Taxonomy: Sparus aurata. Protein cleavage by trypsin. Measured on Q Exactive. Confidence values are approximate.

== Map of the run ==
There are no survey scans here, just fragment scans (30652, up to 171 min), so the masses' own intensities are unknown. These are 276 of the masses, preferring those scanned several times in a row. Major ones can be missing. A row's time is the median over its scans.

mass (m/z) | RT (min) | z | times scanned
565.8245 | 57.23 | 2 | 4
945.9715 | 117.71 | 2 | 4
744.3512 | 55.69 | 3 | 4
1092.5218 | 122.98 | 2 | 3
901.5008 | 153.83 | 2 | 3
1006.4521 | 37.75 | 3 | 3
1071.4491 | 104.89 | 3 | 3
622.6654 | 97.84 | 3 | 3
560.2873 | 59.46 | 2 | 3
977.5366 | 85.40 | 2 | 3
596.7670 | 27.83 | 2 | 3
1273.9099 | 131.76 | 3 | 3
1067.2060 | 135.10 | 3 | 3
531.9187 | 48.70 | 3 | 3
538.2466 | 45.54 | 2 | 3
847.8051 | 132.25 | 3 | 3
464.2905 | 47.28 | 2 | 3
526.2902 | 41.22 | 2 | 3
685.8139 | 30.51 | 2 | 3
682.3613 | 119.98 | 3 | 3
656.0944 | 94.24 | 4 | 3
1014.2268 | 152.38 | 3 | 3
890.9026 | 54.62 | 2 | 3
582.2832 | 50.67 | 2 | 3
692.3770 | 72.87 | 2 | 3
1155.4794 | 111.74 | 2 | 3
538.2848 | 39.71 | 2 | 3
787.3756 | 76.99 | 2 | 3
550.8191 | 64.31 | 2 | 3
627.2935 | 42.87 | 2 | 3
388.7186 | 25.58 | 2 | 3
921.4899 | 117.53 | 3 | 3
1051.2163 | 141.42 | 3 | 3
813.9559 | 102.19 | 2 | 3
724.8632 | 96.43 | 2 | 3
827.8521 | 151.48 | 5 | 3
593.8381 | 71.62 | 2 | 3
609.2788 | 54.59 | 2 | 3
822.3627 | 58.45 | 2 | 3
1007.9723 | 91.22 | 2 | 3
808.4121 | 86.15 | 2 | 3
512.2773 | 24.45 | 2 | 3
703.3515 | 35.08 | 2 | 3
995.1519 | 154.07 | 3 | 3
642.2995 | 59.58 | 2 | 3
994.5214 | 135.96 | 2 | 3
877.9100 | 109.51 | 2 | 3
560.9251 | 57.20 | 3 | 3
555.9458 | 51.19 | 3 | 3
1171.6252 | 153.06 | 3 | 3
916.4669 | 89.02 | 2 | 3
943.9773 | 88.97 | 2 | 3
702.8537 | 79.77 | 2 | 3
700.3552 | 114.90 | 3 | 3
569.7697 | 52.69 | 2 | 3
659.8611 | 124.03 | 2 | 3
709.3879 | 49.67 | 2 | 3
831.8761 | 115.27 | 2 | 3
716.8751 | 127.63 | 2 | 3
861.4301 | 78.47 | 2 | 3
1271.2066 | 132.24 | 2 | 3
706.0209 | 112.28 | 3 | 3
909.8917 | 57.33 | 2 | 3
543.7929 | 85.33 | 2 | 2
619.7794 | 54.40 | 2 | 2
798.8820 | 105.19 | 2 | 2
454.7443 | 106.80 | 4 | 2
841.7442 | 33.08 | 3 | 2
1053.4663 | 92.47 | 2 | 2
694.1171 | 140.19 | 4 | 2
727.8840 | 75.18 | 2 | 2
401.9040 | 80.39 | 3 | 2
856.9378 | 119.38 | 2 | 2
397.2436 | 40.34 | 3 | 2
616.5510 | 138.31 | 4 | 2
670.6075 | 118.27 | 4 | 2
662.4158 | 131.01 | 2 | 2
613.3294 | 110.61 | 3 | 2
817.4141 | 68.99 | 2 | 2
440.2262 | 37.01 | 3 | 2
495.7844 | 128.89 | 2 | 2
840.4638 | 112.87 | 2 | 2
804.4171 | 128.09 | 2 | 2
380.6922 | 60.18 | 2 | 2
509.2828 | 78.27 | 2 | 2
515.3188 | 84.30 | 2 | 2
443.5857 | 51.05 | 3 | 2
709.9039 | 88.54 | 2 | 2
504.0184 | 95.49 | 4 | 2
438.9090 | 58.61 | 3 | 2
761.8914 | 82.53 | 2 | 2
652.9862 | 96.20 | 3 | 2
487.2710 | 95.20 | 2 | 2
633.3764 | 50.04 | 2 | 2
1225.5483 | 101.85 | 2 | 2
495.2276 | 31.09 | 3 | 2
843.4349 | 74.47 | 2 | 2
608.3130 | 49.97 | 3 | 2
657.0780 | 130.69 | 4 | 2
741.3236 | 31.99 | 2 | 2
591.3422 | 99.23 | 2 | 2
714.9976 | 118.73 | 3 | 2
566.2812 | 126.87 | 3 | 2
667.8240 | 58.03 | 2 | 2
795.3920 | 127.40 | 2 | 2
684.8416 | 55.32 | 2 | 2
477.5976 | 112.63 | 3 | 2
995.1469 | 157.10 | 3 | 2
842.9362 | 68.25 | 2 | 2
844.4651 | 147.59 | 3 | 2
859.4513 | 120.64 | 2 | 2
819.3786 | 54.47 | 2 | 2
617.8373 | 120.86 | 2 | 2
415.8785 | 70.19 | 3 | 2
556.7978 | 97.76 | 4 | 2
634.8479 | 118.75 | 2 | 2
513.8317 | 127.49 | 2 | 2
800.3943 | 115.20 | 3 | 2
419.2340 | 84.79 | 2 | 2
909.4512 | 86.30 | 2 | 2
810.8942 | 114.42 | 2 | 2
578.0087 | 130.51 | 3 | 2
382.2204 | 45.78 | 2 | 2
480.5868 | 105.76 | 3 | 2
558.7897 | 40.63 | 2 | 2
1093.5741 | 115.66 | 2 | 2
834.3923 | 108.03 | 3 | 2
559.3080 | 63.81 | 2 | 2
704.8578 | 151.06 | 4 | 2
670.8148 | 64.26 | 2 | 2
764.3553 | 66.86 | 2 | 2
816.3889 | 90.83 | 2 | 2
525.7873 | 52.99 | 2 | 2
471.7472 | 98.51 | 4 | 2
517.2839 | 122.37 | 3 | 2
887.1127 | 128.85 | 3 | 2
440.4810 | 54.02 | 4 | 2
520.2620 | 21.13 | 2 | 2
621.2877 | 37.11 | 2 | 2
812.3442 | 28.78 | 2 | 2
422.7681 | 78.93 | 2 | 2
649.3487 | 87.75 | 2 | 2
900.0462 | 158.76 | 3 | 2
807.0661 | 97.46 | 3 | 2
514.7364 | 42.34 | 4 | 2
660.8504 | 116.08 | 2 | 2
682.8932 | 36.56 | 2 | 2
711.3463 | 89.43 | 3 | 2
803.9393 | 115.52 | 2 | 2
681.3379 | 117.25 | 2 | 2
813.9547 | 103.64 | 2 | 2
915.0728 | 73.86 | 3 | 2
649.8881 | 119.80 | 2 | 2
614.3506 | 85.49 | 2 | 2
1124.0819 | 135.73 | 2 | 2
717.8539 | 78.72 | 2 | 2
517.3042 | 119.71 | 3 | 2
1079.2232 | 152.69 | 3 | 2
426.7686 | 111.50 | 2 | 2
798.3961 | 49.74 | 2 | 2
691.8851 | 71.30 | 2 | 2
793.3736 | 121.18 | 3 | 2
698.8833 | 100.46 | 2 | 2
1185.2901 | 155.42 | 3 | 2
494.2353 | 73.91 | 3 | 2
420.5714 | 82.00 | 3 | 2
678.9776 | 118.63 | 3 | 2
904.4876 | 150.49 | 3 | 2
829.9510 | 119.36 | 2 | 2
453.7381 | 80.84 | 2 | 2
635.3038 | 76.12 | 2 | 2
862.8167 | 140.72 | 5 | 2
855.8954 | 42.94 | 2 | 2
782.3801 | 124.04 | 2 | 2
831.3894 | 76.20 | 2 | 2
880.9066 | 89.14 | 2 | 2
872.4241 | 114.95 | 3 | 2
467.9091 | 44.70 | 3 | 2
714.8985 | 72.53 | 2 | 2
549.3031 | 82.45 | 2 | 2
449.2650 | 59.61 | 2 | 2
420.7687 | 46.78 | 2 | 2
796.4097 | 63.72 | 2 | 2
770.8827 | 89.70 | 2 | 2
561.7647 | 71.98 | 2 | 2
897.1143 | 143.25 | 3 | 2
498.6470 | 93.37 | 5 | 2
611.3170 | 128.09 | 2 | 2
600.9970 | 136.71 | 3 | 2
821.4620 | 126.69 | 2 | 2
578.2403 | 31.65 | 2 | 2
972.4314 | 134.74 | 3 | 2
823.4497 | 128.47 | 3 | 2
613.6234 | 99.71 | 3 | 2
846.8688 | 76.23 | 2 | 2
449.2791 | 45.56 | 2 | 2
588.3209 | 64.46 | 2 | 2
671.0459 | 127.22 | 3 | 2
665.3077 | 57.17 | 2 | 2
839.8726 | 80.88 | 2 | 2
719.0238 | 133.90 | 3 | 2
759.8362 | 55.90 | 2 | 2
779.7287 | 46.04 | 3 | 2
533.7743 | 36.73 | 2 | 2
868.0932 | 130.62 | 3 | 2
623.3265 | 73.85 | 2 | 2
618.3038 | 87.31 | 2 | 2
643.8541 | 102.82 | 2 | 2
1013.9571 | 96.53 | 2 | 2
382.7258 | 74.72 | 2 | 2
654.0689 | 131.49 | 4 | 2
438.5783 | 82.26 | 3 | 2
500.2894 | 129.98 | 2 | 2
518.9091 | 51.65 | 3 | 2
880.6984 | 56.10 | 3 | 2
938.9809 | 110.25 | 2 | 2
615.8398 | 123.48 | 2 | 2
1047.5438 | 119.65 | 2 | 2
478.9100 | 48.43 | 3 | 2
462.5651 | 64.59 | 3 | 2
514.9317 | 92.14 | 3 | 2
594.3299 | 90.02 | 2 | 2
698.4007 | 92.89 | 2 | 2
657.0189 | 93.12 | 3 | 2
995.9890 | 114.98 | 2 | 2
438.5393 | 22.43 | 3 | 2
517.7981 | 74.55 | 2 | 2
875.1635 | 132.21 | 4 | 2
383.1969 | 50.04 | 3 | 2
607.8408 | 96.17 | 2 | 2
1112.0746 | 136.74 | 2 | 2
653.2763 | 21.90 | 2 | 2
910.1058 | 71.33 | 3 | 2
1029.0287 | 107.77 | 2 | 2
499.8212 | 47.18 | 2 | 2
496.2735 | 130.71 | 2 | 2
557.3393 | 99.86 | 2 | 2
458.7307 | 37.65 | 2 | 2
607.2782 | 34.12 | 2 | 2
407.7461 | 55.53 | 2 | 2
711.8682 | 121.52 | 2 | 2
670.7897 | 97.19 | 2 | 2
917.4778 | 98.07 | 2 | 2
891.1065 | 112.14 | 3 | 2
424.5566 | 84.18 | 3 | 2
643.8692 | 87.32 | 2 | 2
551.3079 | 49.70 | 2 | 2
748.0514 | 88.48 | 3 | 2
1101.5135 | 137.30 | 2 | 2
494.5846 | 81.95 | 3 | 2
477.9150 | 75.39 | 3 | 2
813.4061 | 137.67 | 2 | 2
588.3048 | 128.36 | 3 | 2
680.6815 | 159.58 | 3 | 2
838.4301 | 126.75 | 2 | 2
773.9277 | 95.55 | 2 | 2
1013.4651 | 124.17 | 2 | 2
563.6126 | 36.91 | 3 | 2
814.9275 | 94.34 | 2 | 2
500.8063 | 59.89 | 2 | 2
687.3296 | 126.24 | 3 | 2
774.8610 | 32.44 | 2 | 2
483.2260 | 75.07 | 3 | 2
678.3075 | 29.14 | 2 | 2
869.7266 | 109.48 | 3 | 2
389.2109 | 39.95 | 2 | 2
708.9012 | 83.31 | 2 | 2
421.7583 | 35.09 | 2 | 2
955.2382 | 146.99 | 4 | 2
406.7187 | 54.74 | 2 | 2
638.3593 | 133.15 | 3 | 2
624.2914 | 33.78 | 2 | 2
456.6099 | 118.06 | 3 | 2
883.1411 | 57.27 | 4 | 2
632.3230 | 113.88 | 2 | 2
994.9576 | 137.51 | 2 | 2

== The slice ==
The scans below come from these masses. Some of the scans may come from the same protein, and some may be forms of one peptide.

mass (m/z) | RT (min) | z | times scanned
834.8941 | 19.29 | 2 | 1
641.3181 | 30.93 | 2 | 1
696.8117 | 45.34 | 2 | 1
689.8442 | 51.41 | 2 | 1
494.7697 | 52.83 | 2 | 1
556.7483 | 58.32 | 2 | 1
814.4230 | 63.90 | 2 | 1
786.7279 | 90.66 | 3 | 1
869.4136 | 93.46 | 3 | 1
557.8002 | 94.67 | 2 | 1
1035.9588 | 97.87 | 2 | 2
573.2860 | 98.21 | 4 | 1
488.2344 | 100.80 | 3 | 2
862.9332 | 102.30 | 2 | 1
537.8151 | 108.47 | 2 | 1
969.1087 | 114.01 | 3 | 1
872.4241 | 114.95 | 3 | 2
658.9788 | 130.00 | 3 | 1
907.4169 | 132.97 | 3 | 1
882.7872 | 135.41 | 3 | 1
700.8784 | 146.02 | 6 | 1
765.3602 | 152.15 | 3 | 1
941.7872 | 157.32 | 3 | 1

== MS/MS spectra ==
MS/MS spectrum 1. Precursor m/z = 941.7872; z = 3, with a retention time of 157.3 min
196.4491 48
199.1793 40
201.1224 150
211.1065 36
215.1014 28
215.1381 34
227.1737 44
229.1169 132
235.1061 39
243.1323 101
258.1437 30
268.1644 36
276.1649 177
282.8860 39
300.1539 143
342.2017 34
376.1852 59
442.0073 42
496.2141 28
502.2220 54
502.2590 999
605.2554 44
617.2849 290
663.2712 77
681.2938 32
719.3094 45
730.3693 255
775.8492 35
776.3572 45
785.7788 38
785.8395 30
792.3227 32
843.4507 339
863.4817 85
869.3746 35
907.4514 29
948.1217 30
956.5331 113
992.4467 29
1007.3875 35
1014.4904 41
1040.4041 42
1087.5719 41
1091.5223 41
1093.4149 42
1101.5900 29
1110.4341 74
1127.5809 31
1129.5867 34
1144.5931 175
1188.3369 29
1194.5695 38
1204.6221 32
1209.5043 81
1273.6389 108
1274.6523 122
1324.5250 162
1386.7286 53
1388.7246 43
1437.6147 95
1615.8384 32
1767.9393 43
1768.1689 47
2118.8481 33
Candidate: EVFSSMEDNAVDILEGMLLLDPETR (0.99)
Source protein: mitogen-activated protein kinase (zgc:171775, A0A671U8S3)
Peak identities: 199.18 is int(IL-CO), 201.12 is a2, 211.11 is b2-H2O, 215.10 is int(VD), 215.14 is int(LE-CO), 227.17 is int(IL), 229.12 is b2, 235.11 is int(FS), 243.13 is int(LE), 276.16 is y2, 300.15 is int(LEG), 342.20 is int(DIL), 376.19 is b3, 502.26 is y4, 617.28 is y5, 663.27 is b6-H2O, 681.29 is b6, 730.37 is y6, 792.32 is b7-H2O, 843.45 is y7, 956.53 is y8, 1087.57 is y9, 1093.41 is b10-NH3, 1110.43 is b10, 1127.58 is y10-NH3, 1144.59 is y10, 1209.50 is b11, 1273.64 is y11, 1274.65 is y11 iso1, 1324.53 is b12, 1386.73 is y12, 1437.61 is b13

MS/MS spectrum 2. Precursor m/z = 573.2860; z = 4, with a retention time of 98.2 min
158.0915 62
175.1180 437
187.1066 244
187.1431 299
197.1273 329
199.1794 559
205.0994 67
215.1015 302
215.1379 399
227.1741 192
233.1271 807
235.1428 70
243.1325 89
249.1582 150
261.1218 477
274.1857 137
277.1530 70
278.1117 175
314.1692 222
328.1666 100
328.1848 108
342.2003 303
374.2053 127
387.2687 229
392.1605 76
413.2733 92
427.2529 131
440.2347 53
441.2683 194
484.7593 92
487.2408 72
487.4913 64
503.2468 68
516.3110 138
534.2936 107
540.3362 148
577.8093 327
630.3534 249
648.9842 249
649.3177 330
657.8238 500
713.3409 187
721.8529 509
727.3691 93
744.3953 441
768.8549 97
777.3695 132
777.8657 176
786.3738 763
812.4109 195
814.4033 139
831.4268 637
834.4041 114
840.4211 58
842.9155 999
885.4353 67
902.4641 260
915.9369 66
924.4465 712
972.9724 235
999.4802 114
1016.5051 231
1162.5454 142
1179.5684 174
Candidate: LTMPYLEQC(cam)SVRPQFHQR (0.99)
Source protein: Prolyl endopeptidase (LOC115579481, A0A671VWZ2)
Peak identities: 158.09 is y1-NH3, 175.12 is y1, 187.11 is int(SV), 187.14 is a2, 197.13 is b2-H2O, 215.14 is b2, 233.13 is int(PY-CO), 243.13 is int(LE), 249.16 is int(YL-CO), 261.12 is int(PY), 277.15 is int(YL), 328.17 is b3-H2O, 374.21 is int(PYL), 392.16 is int(MPY), 440.23 is y3, 484.76 is y7++, 503.25 is int(PYLE), 534.29 is y8++, 577.81 is y9++, 648.98 is y15+++, 649.32 is y15+++ iso1, 657.82 is y10++, 713.34 is y11-NH3++, 721.85 is y11++, 777.37 is y12-H2O++, 777.87 is y12-NH3++, 786.37 is y12++, 812.41 is y6, 834.40 is y13-NH3++, 842.92 is y13++, 915.94 is y14-NH3++, 924.45 is y14++, 972.97 is y15++

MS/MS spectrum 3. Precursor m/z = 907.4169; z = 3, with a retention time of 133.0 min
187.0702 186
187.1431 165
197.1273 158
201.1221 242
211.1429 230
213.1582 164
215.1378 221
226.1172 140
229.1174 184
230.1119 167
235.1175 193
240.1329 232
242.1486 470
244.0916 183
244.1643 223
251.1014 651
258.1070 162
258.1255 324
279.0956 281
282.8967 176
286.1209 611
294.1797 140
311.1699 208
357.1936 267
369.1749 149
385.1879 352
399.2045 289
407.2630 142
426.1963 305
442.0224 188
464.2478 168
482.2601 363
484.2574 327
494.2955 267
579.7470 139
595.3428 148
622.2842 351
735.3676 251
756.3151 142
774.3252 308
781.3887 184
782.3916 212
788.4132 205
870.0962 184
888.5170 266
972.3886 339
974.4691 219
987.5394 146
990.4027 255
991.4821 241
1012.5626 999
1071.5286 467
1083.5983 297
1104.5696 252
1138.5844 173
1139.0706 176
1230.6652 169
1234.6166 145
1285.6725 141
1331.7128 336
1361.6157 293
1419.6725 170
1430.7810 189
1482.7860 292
Candidate: (ac)-PM(ox)LC(cam)GGTSEPAAADAEIQQLC(cam)DTVK (0.90)
Source protein: Cystatin-B (LOC115570104, A0A671WCN9)
Peak identities: 622.28 is y5, 735.37 is y6, 991.48 is y8, 1104.57 is y9, 1419.67 is y12

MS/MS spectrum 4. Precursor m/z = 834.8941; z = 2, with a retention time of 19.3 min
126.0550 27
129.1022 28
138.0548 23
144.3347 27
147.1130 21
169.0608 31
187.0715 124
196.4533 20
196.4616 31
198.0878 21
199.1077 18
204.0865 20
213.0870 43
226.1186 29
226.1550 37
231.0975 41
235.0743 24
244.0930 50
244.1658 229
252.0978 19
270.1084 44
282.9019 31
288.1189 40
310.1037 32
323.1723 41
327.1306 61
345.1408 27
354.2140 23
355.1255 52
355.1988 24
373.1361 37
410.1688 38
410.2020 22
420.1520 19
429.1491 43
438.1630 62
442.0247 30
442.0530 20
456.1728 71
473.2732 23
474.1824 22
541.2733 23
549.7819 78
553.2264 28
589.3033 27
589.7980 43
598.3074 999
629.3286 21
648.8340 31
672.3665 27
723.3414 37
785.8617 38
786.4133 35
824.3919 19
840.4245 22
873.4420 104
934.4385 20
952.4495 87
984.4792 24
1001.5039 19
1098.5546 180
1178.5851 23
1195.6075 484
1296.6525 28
Candidate: EGGETPPQSNAQTQPK (0.99)
Source protein: LIM domain and actin binding 1a (lima1a, A0A671V811)
Peak identities: 129.10 is y1-H2O, 147.11 is y1, 169.06 is b2-H2O, 187.07 is b2, 199.11 is int(TP), 213.09 is int(ET-H2O), 226.12 is int(PQ), 226.16 is y2-H2O, 231.10 is int(ET), 244.09 is b3, 244.17 is y2, 270.11 is int(GET-H2O), 288.12 is int(GET), 323.17 is int(PPQ), 345.14 is a4, 354.21 is y3-H2O, 355.13 is b4-H2O, 355.20 is y3-NH3, 373.14 is b4, 410.20 is int(PPQS), 456.17 is b5-H2O, 473.27 is y4, 474.18 is b5, 541.27 is y10-NH3++, 549.78 is y10++, 553.23 is b6-H2O, 589.30 is y11-H2O++, 589.80 is y11-NH3++, 598.31 is y11++, 648.83 is y12++, 672.37 is y6, 786.41 is y7, 873.44 is y8, 984.48 is y9-NH3, 1001.50 is y9, 1098.55 is y10, 1178.59 is y11-NH3, 1195.61 is y11, 1296.65 is y12

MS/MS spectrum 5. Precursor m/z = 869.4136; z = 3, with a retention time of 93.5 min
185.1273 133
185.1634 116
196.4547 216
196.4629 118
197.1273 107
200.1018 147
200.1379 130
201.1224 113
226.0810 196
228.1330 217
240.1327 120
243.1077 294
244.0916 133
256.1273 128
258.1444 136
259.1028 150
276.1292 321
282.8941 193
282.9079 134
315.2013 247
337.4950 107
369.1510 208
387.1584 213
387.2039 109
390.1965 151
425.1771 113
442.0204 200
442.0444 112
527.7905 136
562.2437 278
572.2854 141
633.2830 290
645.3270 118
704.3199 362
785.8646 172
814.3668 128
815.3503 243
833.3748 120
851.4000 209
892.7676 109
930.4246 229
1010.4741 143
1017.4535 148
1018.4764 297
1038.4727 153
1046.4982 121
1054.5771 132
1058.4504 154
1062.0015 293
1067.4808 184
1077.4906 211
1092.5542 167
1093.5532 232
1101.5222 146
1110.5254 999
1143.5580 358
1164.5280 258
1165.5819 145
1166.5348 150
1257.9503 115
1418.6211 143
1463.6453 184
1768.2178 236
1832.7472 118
Candidate: GSNQPSPFSREEFPTLQAAGDQDK (0.90)
Source protein: Proline-rich coiled-coil 2A (prrc2a, A0A671WYK0)
Peak identities: 200.10 is int(AAG), 244.09 is int(AGD), 259.10 is b3, 369.15 is b4-H2O, 387.16 is b4, 390.20 is y3, 562.24 is y5, 572.29 is y11++, 633.28 is y6, 704.32 is y7, 814.37 is y8-H2O, 815.35 is y8-NH3, 1018.48 is y18++, 1046.50 is y10, 1062.00 is y19++, 1101.52 is y20-H2O++, 1110.53 is y20++, 1143.56 is y11, 1164.53 is b22-NH3++, 1463.65 is b13

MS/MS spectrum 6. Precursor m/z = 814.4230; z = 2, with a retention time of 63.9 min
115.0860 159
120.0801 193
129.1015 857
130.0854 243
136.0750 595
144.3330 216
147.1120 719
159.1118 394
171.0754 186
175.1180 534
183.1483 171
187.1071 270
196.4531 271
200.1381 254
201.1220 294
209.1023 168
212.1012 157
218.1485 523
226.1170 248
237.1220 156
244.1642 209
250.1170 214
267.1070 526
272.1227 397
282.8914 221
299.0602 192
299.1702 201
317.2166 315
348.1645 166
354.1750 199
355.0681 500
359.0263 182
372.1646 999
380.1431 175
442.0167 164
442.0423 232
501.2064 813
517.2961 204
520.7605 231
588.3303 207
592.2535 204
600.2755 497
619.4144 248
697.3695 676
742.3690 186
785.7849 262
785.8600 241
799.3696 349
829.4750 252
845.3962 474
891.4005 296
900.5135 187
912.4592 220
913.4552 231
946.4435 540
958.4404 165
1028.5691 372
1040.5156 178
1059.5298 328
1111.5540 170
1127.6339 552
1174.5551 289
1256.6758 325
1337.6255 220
Candidate: YAHEVQALQAAEVAK (0.99)
Source protein: Rho guanine nucleotide exchange factor (GEF) 1 (arhgef1, A0A671WCT3)
Peak identities: 129.10 is y1-H2O, 130.09 is y1-NH3, 136.08 is immonium Y, 147.11 is y1, 200.14 is y2-H2O, 201.12 is y2-NH3, 209.10 is int(AH), 218.15 is y2, 267.11 is int(HE), 272.12 is int(AAE), 299.17 is int(VQA), 317.22 is y3, 372.16 is b3, 501.21 is b4, 517.30 is y5, 520.76 is b9++, 588.33 is y6, 600.28 is b5, 697.37 is y13++, 799.37 is b7, 829.48 is y8, 900.51 is y9, 912.46 is b8, 913.46 is b8 iso1, 1028.57 is y10, 1040.52 is b9, 1111.55 is b10, 1127.63 is y11, 1256.68 is y12
Probable co-eluting peptide: STTYDITPEETVDR (2+), giving 175.12 is y1, 845.40 is y7, 946.44 is y8, 1059.53 is y9, 1174.56 is y10

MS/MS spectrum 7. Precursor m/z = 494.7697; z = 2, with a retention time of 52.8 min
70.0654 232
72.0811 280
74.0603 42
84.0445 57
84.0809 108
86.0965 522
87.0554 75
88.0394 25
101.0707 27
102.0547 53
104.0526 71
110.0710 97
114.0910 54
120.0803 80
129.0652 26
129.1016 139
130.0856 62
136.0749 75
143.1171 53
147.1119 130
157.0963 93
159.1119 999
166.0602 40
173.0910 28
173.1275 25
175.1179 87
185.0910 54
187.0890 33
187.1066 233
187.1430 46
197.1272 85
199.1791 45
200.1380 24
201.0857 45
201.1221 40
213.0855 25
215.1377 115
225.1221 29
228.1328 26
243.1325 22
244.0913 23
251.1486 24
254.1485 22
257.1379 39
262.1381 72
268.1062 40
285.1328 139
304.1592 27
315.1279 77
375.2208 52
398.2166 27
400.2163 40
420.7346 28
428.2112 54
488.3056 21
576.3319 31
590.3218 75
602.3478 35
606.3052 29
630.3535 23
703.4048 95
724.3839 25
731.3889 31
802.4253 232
Candidate: SVAENLLDK (0.99)
Source protein: Rho guanine nucleotide exchange factor (GEF) 1 (arhgef1, A0A671WCT3)
Peak identities: 72.08 is immonium V, 84.04 is immonium E-H2O, 84.08 is immonium K-NH3, 86.10 is immonium L/I, 87.06 is immonium N, 88.04 is immonium D, 102.05 is immonium E, 129.10 is y1-H2O, 130.09 is y1-NH3, 147.11 is y1, 159.11 is a2, 173.09 is int(AE-CO), 187.11 is b2, 200.14 is int(NL-CO), 201.09 is int(AE), 228.13 is int(NL), 244.09 is int(EN), 262.14 is y2, 315.13 is int(AEN), 375.22 is y3, 428.21 is int(AENL), 488.31 is y4, 602.35 is y5, 731.39 is y6, 802.43 is y7

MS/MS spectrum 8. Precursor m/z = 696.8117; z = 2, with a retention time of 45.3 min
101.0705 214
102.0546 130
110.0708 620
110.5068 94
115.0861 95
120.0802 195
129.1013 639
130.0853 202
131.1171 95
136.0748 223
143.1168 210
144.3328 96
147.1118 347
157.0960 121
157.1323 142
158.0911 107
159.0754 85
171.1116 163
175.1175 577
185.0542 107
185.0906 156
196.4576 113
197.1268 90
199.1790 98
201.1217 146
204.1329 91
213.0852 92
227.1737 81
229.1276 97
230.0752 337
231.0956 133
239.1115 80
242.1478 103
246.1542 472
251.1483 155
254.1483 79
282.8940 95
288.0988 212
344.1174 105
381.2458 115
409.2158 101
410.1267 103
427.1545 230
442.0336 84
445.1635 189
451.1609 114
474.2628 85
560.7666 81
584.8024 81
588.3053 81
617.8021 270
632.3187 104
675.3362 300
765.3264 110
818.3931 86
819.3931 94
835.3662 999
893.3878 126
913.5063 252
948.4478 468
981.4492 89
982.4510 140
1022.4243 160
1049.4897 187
Candidate: DNNTIC(cam)SNLDAR (0.99)
Source protein: Zinc finger CCCH-type containing 7B (ZC3H7B, A0A671VZ02)
Peak identities: 158.09 is y1-NH3, 175.12 is y1, 229.13 is y2-NH3, 230.08 is b2, 246.15 is y2, 344.12 is b3, 427.15 is b4-H2O, 445.16 is b4, 474.26 is y4, 588.31 is y5, 675.34 is y6, 835.37 is y7, 948.45 is y8, 1049.49 is y9

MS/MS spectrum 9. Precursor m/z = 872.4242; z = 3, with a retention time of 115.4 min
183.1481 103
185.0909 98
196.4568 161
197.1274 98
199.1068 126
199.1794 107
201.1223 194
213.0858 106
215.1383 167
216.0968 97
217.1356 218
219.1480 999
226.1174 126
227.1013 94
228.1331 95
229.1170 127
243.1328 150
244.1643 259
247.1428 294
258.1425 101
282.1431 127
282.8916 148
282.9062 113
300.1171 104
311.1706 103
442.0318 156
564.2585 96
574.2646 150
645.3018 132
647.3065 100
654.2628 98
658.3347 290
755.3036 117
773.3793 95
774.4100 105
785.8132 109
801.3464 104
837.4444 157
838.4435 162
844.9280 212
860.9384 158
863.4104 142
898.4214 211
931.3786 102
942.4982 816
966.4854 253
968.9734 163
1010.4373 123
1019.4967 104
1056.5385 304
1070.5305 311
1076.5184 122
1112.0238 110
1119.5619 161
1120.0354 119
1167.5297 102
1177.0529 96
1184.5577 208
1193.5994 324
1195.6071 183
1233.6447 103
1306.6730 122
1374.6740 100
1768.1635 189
Candidate: no confident match

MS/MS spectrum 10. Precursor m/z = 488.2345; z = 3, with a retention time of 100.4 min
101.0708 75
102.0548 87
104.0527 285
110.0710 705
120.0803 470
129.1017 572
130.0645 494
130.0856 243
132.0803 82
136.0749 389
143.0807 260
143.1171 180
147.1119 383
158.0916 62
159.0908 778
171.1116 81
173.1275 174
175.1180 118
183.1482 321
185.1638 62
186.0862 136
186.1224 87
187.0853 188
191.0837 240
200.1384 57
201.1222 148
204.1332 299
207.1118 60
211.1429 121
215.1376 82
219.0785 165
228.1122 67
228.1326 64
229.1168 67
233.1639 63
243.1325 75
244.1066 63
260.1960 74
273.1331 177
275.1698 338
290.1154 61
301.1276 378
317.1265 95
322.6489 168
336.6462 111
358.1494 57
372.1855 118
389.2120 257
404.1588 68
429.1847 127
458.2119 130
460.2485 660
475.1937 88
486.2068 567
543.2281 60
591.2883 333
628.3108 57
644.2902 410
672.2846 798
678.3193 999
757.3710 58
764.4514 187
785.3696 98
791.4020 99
Candidate: HYGAGWLSMANAGK (0.99)
Source protein: Peptidyl-prolyl cis-trans isomerase (PPIB, A0A671WUB1)
Peak identities: 104.05 is immonium M, 110.07 is immonium H, 129.10 is y1-H2O, 130.09 is y1-NH3, 136.07 is immonium Y, 147.11 is y1, 158.09 is int(AN-CO), 159.09 is immonium W, 173.13 is int(LS-CO), 186.09 is int(AN), 186.12 is y2-H2O, 191.08 is int(SM-CO), 201.12 is int(LS), 204.13 is y2, 219.08 is int(SM), 244.11 is int(GW), 273.13 is a2, 275.17 is y3, 290.12 is int(SMA), 301.13 is b2, 317.13 is int(MAN), 336.65 is b6++, 358.15 is b3, 372.19 is y4-NH3, 389.21 is y4, 404.16 is int(SMAN), 429.18 is b4, 458.21 is a5, 460.25 is y5, 486.21 is b5, 591.29 is y6, 644.29 is a6, 672.28 is b6, 678.32 is y7, 757.37 is a7, 785.37 is b7, 791.40 is y8

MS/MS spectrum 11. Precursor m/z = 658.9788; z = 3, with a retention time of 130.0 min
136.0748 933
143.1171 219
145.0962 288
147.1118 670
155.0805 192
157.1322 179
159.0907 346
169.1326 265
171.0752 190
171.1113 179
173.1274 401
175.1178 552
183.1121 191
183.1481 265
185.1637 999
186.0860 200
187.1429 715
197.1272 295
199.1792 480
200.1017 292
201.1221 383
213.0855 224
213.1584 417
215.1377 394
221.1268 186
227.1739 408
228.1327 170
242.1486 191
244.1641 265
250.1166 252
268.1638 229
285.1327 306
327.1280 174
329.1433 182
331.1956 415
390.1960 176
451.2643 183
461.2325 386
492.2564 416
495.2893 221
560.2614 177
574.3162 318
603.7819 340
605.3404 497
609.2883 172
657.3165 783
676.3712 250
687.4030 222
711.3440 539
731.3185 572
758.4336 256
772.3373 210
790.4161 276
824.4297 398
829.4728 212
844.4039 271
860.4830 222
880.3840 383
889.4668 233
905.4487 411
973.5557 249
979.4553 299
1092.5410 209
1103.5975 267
Candidate: SLIHMEIMTFDPDNPSK (0.99)
Source protein: mitogen-activated protein kinase (zgc:171775, A0A671U8S3)
Peak identities: 147.11 is y1, 173.13 is a2, 183.11 is b2-H2O, 201.12 is b2, 327.13 is int(PDN), 331.20 is y3, 451.26 is b4, 560.26 is y5, 657.32 is y6, 711.34 is b6, 772.34 is y7, 824.43 is b7
Probable co-eluting peptide: HFAGFGNISTNAAIIANEK (3+), giving 285.13 is b2, 390.20 is y3, 461.23 is y4, 574.32 is y5, 687.40 is y6, 731.32 is b7, 758.43 is y7, 829.47 is y8, 844.40 is b8

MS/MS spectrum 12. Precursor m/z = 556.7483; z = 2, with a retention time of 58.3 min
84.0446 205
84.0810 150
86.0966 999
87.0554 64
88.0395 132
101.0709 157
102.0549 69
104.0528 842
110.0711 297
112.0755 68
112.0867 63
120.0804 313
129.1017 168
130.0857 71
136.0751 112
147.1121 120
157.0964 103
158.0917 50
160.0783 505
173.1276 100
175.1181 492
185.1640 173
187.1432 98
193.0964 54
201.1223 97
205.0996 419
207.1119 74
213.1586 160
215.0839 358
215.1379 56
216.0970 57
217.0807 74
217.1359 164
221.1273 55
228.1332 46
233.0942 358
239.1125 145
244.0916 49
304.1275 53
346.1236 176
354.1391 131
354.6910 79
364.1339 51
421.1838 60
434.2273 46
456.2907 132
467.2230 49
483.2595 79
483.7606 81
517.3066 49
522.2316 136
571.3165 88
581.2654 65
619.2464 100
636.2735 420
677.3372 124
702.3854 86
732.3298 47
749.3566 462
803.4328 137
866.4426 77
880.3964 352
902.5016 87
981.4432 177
Candidate: MTMLNTMDR (0.99)
Source protein: 2-oxoisovalerate dehydrogenase subunit alpha (BCKDHA, A0A671XLX9)
Peak identities: 86.10 is immonium L/I, 87.06 is immonium N, 88.04 is immonium D, 104.05 is immonium M, 112.09 is immonium R-NH3, 158.09 is y1-NH3, 175.12 is y1, 205.10 is a2, 215.08 is b2-H2O, 216.10 is int(NT), 228.13 is int(LN), 233.09 is b2, 346.12 is b3-H2O, 364.13 is b3, 421.18 is y3, 522.23 is y4, 619.25 is y5-NH3, 636.27 is y5, 732.33 is y6-NH3, 749.36 is y6, 880.40 is y7, 981.44 is y8

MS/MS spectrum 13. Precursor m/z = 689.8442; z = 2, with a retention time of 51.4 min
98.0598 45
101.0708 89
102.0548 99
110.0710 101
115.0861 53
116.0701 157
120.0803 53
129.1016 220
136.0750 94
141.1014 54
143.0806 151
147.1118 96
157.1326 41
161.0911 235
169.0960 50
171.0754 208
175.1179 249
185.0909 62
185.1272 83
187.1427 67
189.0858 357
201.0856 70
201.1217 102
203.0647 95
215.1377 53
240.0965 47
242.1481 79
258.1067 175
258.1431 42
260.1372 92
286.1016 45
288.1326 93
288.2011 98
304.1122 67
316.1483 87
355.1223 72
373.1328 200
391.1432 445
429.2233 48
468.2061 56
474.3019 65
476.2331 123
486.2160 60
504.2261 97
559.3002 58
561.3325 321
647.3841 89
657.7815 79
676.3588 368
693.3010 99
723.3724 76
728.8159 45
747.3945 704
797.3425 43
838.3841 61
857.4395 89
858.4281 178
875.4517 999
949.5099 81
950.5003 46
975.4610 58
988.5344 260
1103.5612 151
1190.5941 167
Candidate: STSDIQADSSVLR (0.99)
Source protein: Ubiquitin C-terminal hydrolase L3 (LMO7, A0A671UZP1)
Peak identities: 101.07 is immonium Q, 161.09 is a2, 171.08 is b2-H2O, 175.12 is y1, 189.09 is b2, 203.06 is int(SD), 242.15 is int(IQ), 258.11 is b3-H2O, 286.10 is int(TSD-H2O), 288.20 is y2, 304.11 is int(TSD), 316.15 is int(SDI), 373.13 is b4-H2O, 391.14 is b4, 429.22 is y8-H2O++, 474.30 is y4, 476.23 is a5, 486.22 is b5-H2O, 504.23 is b5, 561.33 is y5, 676.36 is y6, 747.39 is y7, 857.44 is y8-H2O, 858.43 is y8-NH3, 875.45 is y8, 988.53 is y9, 1103.56 is y10, 1190.59 is y11

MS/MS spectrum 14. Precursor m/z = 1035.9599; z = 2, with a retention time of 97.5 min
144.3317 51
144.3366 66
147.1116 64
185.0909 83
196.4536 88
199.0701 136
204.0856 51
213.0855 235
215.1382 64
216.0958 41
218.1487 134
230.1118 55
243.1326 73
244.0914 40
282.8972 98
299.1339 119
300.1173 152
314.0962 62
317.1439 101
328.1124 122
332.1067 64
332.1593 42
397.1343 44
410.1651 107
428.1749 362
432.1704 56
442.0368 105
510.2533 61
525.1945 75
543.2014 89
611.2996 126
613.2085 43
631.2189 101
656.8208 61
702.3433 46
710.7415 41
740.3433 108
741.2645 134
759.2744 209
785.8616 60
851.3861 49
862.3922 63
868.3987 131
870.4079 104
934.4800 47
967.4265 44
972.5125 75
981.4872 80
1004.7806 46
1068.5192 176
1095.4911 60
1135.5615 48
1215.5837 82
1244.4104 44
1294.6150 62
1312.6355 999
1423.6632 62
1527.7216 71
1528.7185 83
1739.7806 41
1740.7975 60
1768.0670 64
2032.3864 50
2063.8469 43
Candidate: DTDPDSQPFSLQETYEAK (0.99)
Source protein: Septin (SEPTIN8, A0A671YAC4)
Peak identities: 147.11 is y1, 185.09 is int(DP-CO), 199.07 is b2-H2O, 213.09 is int(DP), 216.10 is int(SQ), 218.15 is y2, 300.12 is int(PDS), 314.10 is b3-H2O, 328.11 is int(DPD), 332.11 is b3, 332.16 is int(PFS), 428.17 is int(PDSQ), 510.25 is y4, 611.30 is y5, 613.21 is b6-H2O, 631.22 is b6, 656.82 is y11++, 702.34 is int(PFSLQE), 740.34 is y6, 741.26 is b7-H2O, 759.27 is b7, 868.40 is y7, 870.41 is y15++, 981.49 is y8, 1068.52 is y9, 1215.58 is y10, 1294.62 is y11-H2O, 1312.64 is y11, 1423.66 is y12-NH3, 1527.72 is y13, 1528.72 is y13 iso1

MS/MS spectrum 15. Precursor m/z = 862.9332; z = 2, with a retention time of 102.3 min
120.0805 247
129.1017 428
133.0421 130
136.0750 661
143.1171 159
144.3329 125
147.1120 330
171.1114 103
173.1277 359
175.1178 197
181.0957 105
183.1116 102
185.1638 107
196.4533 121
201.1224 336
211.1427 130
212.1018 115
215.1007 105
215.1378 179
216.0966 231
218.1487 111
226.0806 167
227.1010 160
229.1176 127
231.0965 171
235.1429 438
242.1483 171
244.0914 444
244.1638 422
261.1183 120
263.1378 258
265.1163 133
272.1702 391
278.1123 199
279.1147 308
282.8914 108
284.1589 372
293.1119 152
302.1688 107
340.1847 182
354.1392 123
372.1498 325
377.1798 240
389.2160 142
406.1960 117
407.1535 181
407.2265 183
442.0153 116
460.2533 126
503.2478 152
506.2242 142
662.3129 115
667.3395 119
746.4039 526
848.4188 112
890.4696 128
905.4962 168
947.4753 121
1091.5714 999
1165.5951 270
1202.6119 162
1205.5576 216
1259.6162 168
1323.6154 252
Candidate: VYNEQPTFPLEYPK (0.99)
Source protein: DnaJ heat shock protein family (Hsp40) member C13 (DNAJC13, A0A671XL00)
Peak identities: 120.08 is immonium F, 129.10 is y1-H2O, 136.08 is immonium Y, 147.11 is y1, 235.14 is a2, 244.16 is y2, 263.14 is b2, 340.18 is int(PLE), 354.14 is int(NEQ-H2O), 372.15 is int(NEQ), 377.18 is b3, 389.22 is y3-H2O, 406.20 is int(LEY), 407.15 is int(YNE), 407.23 is y3, 503.25 is int(PLEY), 506.22 is b4, 746.40 is y6, 1091.57 is y9, 1202.61 is y10-NH3

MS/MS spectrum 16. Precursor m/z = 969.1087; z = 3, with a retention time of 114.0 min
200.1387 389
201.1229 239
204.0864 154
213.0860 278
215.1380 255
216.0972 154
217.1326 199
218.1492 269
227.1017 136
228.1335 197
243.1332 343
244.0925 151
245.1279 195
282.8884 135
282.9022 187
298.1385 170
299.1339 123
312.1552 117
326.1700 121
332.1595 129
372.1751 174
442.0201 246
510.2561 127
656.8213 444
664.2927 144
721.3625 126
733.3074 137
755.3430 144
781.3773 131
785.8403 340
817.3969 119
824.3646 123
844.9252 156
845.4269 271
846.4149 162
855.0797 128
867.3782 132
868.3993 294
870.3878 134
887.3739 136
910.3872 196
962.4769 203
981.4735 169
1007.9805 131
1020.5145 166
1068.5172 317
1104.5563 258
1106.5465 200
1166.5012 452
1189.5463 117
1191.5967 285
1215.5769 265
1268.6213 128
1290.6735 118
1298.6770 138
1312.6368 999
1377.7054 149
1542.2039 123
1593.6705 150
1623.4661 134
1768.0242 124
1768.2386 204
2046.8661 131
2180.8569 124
Compared with scan 14, the neutral mass is about 834.40 Da heavier. Recurring here: that scan's y2, y4, y7, y9, y10, y11 and y11++. Shifted by that mass: scan 14's b3 to 1166.50 (b10 here), b7 to 1593.67 (b14 here).
Candidate: LEEMGFKDTDPDSQPFSLQETYEAK (0.90)
Source protein: Septin (SEPTIN8, A0A671YAC4)
Peak identities: 200.14 is y2-H2O, 201.12 is y2-NH3, 215.14 is a2, 218.15 is y2, 243.13 is b2, 332.16 is int(PFS), 372.18 is b3, 510.26 is y4, 656.82 is y11++, 733.31 is b13++, 868.40 is y7, 910.39 is b16-H2O++, 1068.52 is y9, 1166.50 is b10, 1215.58 is y10, 1312.64 is y11, 1593.67 is b14

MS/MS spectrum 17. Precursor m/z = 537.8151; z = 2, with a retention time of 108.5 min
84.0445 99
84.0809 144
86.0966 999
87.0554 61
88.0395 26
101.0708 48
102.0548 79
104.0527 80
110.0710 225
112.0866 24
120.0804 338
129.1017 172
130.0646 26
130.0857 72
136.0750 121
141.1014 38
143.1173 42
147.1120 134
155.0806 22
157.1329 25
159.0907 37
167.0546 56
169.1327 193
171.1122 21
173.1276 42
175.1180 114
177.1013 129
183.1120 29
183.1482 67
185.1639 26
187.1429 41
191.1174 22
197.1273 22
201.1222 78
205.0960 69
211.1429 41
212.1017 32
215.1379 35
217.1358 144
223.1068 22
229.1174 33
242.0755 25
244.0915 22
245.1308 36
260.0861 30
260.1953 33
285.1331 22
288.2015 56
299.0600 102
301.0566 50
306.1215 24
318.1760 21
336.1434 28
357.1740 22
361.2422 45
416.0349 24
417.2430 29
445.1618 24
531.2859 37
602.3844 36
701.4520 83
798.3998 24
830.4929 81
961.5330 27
Candidate: LMENLLTLK (0.99)
Source protein: Rho guanine nucleotide exchange factor (GEF) 1 (arhgef1, A0A671WCT3)
Peak identities: 84.04 is immonium E-H2O, 84.08 is immonium K-NH3, 86.10 is immonium L/I, 87.06 is immonium N, 102.05 is immonium E, 104.05 is immonium M, 129.10 is y1-H2O, 130.09 is y1-NH3, 147.11 is y1, 217.14 is a2, 245.13 is b2, 260.20 is y2, 357.17 is int(ENL), 361.24 is y3, 701.45 is y6, 798.40 is b7-NH3, 830.49 is y7, 961.53 is y8

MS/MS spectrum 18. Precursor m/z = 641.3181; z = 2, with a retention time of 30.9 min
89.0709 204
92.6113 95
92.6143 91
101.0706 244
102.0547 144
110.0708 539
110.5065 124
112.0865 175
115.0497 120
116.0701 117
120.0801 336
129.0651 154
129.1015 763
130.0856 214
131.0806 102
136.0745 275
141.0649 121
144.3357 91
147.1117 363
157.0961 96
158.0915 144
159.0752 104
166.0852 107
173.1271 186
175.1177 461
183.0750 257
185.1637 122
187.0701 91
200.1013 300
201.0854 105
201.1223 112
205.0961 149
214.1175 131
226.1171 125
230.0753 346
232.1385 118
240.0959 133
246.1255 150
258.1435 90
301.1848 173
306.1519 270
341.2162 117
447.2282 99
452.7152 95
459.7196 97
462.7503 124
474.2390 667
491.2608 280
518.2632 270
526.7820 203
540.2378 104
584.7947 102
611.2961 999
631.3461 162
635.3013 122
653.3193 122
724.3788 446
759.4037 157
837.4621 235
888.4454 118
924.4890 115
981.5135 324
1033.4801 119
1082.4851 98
Candidate: GGDAGSLLHGNAGR (0.99)
Source protein: Superoxide dismutase [Cu-Zn] (SOD3, A0A671WDQ2)
Peak identities: 101.07 is int(AG-CO), 110.07 is immonium H, 112.09 is immonium R-NH3, 115.05 is b2, 129.07 is int(AG), 158.09 is y1-NH3, 159.08 is int(DA-CO), 173.13 is int(SL-CO), 175.12 is y1, 187.07 is int(DA), 201.12 is int(SL), 230.08 is b3, 232.14 is y2, 258.14 is int(GSL), 462.75 is y9++, 474.24 is y5, 491.26 is y10++, 518.26 is y11-NH3++, 526.78 is y11++, 540.24 is b7-H2O, 611.30 is y6, 653.32 is b8-H2O, 724.38 is y7, 837.46 is y8, 924.49 is y9, 981.51 is y10

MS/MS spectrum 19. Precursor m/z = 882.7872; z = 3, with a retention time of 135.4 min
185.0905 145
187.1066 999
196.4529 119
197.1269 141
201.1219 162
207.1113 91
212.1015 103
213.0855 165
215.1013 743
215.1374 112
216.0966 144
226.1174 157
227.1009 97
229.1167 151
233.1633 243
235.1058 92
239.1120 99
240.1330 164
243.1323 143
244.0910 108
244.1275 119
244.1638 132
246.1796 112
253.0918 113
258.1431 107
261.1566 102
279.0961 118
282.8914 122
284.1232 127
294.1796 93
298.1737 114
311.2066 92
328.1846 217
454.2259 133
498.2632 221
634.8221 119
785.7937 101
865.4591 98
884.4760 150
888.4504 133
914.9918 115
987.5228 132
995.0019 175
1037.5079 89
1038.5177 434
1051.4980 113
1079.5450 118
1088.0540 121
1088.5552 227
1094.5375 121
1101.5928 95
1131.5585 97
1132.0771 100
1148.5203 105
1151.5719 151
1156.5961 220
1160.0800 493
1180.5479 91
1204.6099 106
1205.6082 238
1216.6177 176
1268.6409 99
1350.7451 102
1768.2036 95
Candidate: DVLGSVSC(cam)VNQHHLLVNYLHDVK (0.99)
Source protein: Prolyl endopeptidase (LOC115579481, A0A671VWZ2)
Peak identities: 187.11 is a2, 215.10 is b2, 226.12 is int(GSV-H2O), 240.13 is int(LGS-H2O), 244.13 is int(GSV), 246.18 is y2, 253.09 is int(HD), 258.14 is int(LGS), 328.18 is b3, 454.23 is b5-H2O, 498.26 is y4, 865.46 is y14++, 888.45 is y7, 914.99 is y15++, 987.52 is y8, 995.00 is y16++, 1038.52 is y17++, 1079.55 is y18-NH3++, 1088.05 is y18++, 1088.56 is y18++ iso1, 1131.56 is y19++, 1151.57 is y20-NH3++, 1160.08 is y20++, 1216.62 is y21++, 1350.75 is y11

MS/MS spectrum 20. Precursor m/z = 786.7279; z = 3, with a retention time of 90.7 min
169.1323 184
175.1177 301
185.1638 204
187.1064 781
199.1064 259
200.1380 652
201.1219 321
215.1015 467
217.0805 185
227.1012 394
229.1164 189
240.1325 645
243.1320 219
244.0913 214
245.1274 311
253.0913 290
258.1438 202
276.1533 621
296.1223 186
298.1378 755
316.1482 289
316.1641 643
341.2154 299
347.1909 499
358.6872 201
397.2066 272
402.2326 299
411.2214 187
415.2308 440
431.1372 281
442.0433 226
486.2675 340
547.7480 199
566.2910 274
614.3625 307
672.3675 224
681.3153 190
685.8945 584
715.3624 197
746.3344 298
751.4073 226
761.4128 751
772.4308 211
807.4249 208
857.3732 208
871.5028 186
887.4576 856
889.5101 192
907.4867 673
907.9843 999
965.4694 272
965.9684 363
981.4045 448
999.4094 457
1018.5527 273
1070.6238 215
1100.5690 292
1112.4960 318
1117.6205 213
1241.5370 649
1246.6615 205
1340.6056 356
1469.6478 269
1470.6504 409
Candidate: DVTIHDC(cam)GTIEVEKPFAVAKE (0.99)
Source protein: Peptidyl-prolyl cis-trans isomerase (PPIB, A0A671WUB1)
Peak identities: 187.11 is a2, 215.10 is b2, 258.14 is y2-H2O, 276.15 is y2, 298.14 is b3-H2O, 316.15 is b3, 316.16 is int(PFA), 347.19 is y3, 411.22 is b4-H2O, 415.23 is int(PFAV), 486.27 is int(PFAVA), 547.75 is b10-H2O++, 566.29 is b5, 614.36 is int(PFAVAK), 681.32 is b6, 761.41 is y7, 871.50 is y8-H2O, 889.51 is y8, 965.47 is y17++, 965.97 is y17++ iso1, 981.40 is b9-H2O, 999.41 is b9, 1018.55 is y9, 1112.50 is b10, 1117.62 is y10, 1241.54 is b11, 1246.66 is y11, 1340.61 is b12, 1469.65 is b13, 1470.65 is b13 iso1

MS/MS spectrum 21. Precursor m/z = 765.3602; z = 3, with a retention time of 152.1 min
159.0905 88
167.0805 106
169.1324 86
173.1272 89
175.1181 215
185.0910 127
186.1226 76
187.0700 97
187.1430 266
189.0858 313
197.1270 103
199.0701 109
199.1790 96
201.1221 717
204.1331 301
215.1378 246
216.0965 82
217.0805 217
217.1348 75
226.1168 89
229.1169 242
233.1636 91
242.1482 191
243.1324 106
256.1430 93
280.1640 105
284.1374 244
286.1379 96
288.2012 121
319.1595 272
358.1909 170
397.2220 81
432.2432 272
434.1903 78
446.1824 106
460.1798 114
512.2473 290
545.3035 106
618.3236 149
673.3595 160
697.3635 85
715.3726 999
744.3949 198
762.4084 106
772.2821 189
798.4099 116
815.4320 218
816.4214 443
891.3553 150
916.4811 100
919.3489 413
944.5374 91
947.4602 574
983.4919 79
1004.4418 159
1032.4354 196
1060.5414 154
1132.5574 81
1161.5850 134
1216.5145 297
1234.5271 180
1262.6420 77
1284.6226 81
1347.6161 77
Candidate: DTNGSQFFITTIMTPWLDGK + a sodium ion in place of a proton (+21.982 Da) (site open) (0.90)
Source protein: Peptidyl-prolyl cis-trans isomerase (PPIB, A0A671WUB1)
Peak identities: 159.09 is immonium W, 186.12 is y2-H2O, 187.14 is int(IT-CO), 197.13 is int(IT-H2O), 201.12 is int(LD-CO), 204.13 is y2, 215.14 is int(IT), 216.10 is int(TN), 229.12 is int(LD), 256.14 is int(PW-CO), 284.14 is int(PW), 286.14 is int(LDG), 319.16 is y3, 358.19 is y6++, 397.22 is int(PWL), 432.24 is y4, 512.25 is int(PWLD), 618.32 is y5, 697.36 is y6-H2O, 715.37 is y6, 772.28 is b7, 798.41 is y7-H2O, 816.42 is y7, 891.36 is a8, 919.35 is b8, 947.46 is y8, 1004.44 is a9, 1032.44 is b9, 1060.54 is y9, 1161.59 is y10, 1216.51 is b11-H2O, 1234.53 is b11, 1262.64 is y11, 1347.62 is b12

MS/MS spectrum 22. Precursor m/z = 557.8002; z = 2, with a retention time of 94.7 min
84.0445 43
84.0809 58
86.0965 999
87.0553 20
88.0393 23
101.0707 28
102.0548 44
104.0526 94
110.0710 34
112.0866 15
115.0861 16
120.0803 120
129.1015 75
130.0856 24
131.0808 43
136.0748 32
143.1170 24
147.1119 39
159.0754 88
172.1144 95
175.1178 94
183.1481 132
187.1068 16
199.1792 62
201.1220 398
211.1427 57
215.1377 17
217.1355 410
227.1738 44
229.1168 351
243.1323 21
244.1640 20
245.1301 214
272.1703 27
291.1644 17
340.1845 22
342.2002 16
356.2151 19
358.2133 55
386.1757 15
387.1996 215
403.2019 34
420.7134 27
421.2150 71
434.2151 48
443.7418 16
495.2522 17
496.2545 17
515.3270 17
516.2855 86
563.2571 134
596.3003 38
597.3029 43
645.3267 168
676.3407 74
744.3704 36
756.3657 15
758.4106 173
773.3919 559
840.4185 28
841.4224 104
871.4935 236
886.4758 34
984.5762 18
Candidate: DIIPIEMQR (0.99)
Source protein: Rho guanine nucleotide exchange factor (GEF) 1 (arhgef1, A0A671WCT3)
Peak identities: 84.04 is immonium E-H2O, 86.10 is immonium L/I, 88.04 is a1, 101.07 is immonium Q, 102.05 is immonium E, 104.05 is immonium M, 112.09 is immonium R-NH3, 175.12 is y1, 183.15 is int(IP-CO), 199.18 is int(II-CO), 201.12 is a2, 211.14 is int(IP), 215.14 is int(IE-CO), 227.17 is int(II), 229.12 is b2, 243.13 is int(IE), 340.18 is int(PIE), 342.20 is b3, 387.20 is y6++, 434.22 is y3, 443.74 is y7++, 563.26 is y4, 676.34 is y5, 756.37 is y6-NH3, 773.39 is y6, 886.48 is y7
Probable co-eluting peptide: MILLEINNR (2+), giving 245.13 is b2, 358.21 is b3, 403.20 is y3, 516.29 is y4, 645.33 is y5, 758.41 is y6, 871.49 is y7, 984.58 is y8

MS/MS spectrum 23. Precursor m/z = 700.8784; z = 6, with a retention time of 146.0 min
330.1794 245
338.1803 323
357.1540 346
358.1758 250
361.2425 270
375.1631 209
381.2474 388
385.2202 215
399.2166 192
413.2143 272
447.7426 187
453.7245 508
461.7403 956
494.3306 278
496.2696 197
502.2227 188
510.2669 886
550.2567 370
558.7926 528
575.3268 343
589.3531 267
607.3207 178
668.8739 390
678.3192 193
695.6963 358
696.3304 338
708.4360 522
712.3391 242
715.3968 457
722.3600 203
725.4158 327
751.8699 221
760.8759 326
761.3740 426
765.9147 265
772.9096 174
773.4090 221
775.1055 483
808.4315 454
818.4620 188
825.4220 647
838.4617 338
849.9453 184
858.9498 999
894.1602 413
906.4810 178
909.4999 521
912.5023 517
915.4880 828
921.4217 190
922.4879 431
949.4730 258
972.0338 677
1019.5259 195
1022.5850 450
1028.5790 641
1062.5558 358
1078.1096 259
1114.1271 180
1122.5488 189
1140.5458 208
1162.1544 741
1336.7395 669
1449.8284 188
Candidate: YSPLHNLPPPPYSGPPYPAVLLLTADHDDRVVPLHTLK (0.99)
Source protein: Prolyl endopeptidase (LOC115579481, A0A671VWZ2)
Peak identities: 358.18 is int(PPY), 361.24 is y3, 381.25 is int(PAVL), 413.21 is b7++, 461.74 is b8++, 494.33 is int(PAVLL), 510.27 is b9++, 558.79 is b10++, 575.33 is int(PLHNL), 589.35 is y10++, 607.32 is b11++, 708.44 is y6, 712.34 is b6, 715.40 is y12++, 751.87 is b14-H2O++, 760.88 is b14++, 761.37 is b14++ iso1, 772.91 is y13++, 773.41 is y13++ iso1, 775.11 is y21+++, 808.43 is y14++, 825.42 is b7, 849.95 is y15-H2O++, 858.95 is y15++, 894.16 is y24+++, 906.48 is y16-H2O++, 915.49 is y16++, 972.03 is y17++, 1019.53 is b9, 1028.58 is y18++, 1078.11 is y19++, 1162.15 is y21++

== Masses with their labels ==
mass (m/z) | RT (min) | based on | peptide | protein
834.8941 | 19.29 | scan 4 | EGGETPPQSNAQTQPK | lima1a
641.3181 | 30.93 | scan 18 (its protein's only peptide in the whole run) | GGDAGSLLHGNAGR | SOD3 (rests on one peptide)
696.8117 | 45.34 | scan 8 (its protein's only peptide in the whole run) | DNNTIC(cam)SNLDAR | ZC3H7B (rests on one peptide)
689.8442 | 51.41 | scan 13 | STSDIQADSSVLR | LMO7
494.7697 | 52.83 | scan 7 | SVAENLLDK | arhgef1
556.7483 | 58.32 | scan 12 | MTMLNTMDR | BCKDHA
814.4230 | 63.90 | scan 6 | YAHEVQALQAAEVAK | arhgef1
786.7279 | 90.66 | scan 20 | DVTIHDC(cam)GTIEVEKPFAVAKE | PPIB
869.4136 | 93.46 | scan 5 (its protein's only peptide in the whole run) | GSNQPSPFSREEFPTLQAAGDQDK | prrc2a (rests on one peptide)
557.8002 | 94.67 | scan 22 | DIIPIEMQR | arhgef1
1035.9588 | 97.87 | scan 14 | DTDPDSQPFSLQETYEAK | SEPTIN8
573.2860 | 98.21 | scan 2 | LTMPYLEQC(cam)SVRPQFHQR | Prolyl endopeptidase (A0A671VWZ2)
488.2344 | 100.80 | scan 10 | HYGAGWLSMANAGK | PPIB
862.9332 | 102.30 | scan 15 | VYNEQPTFPLEYPK | DNAJC13
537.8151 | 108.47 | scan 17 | LMENLLTLK | arhgef1
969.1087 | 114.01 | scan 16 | LEEMGFKDTDPDSQPFSLQETYEAK | SEPTIN8
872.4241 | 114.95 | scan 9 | unlabelled | -
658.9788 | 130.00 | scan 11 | SLIHMEIMTFDPDNPSK | mitogen-activated protein kinase (A0A671U8S3)
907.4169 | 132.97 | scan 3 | (ac)-PM(ox)LC(cam)GGTSEPAAADAEIQQLC(cam)DTVK | Cystatin-B (A0A671WCN9)
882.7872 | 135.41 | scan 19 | DVLGSVSC(cam)VNQHHLLVNYLHDVK | Prolyl endopeptidase (A0A671VWZ2)
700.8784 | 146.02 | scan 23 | YSPLHNLPPPPYSGPPYPAVLLLTADHDDRVVPLHTLK | Prolyl endopeptidase (A0A671VWZ2)
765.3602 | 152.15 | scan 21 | DTNGSQFFITTIMTPWLDGK, carrying a sodium ion in place of a proton (+21.982 Da) at an undetermined site | PPIB
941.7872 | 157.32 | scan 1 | EVFSSMEDNAVDILEGMLLLDPETR | mitogen-activated protein kinase (A0A671U8S3)

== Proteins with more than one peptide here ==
- Scans 1 and 11: 2 peptides of mitogen-activated protein kinase (zgc:171775, A0A671U8S3). These scans cover residues 278-302 and 345-361 of its 364 residues.
- Scans 2, 19 and 23: 3 peptides of Prolyl endopeptidase (LOC115579481, A0A671VWZ2). These scans cover residues 49-66, 336-358 and 614-651 of its 710 residues.
- Scans 6, 7, 17 and 22: 4 peptides of Rho guanine nucleotide exchange factor (GEF) 1 (arhgef1, A0A671WCT3). These scans cover residues 185-199, 239-247, 705-713 and 757-765 of its 1127 residues.
- Scans 10, 20 and 21: 3 peptides of Peptidyl-prolyl cis-trans isomerase (PPIB, A0A671WUB1). These scans cover residues 132-165 and 196-216 of its 216 residues.
- Scans 14 and 16: 2 peptides of Septin (SEPTIN8, A0A671YAC4). These scans cover residues 305-329 of its 478 residues.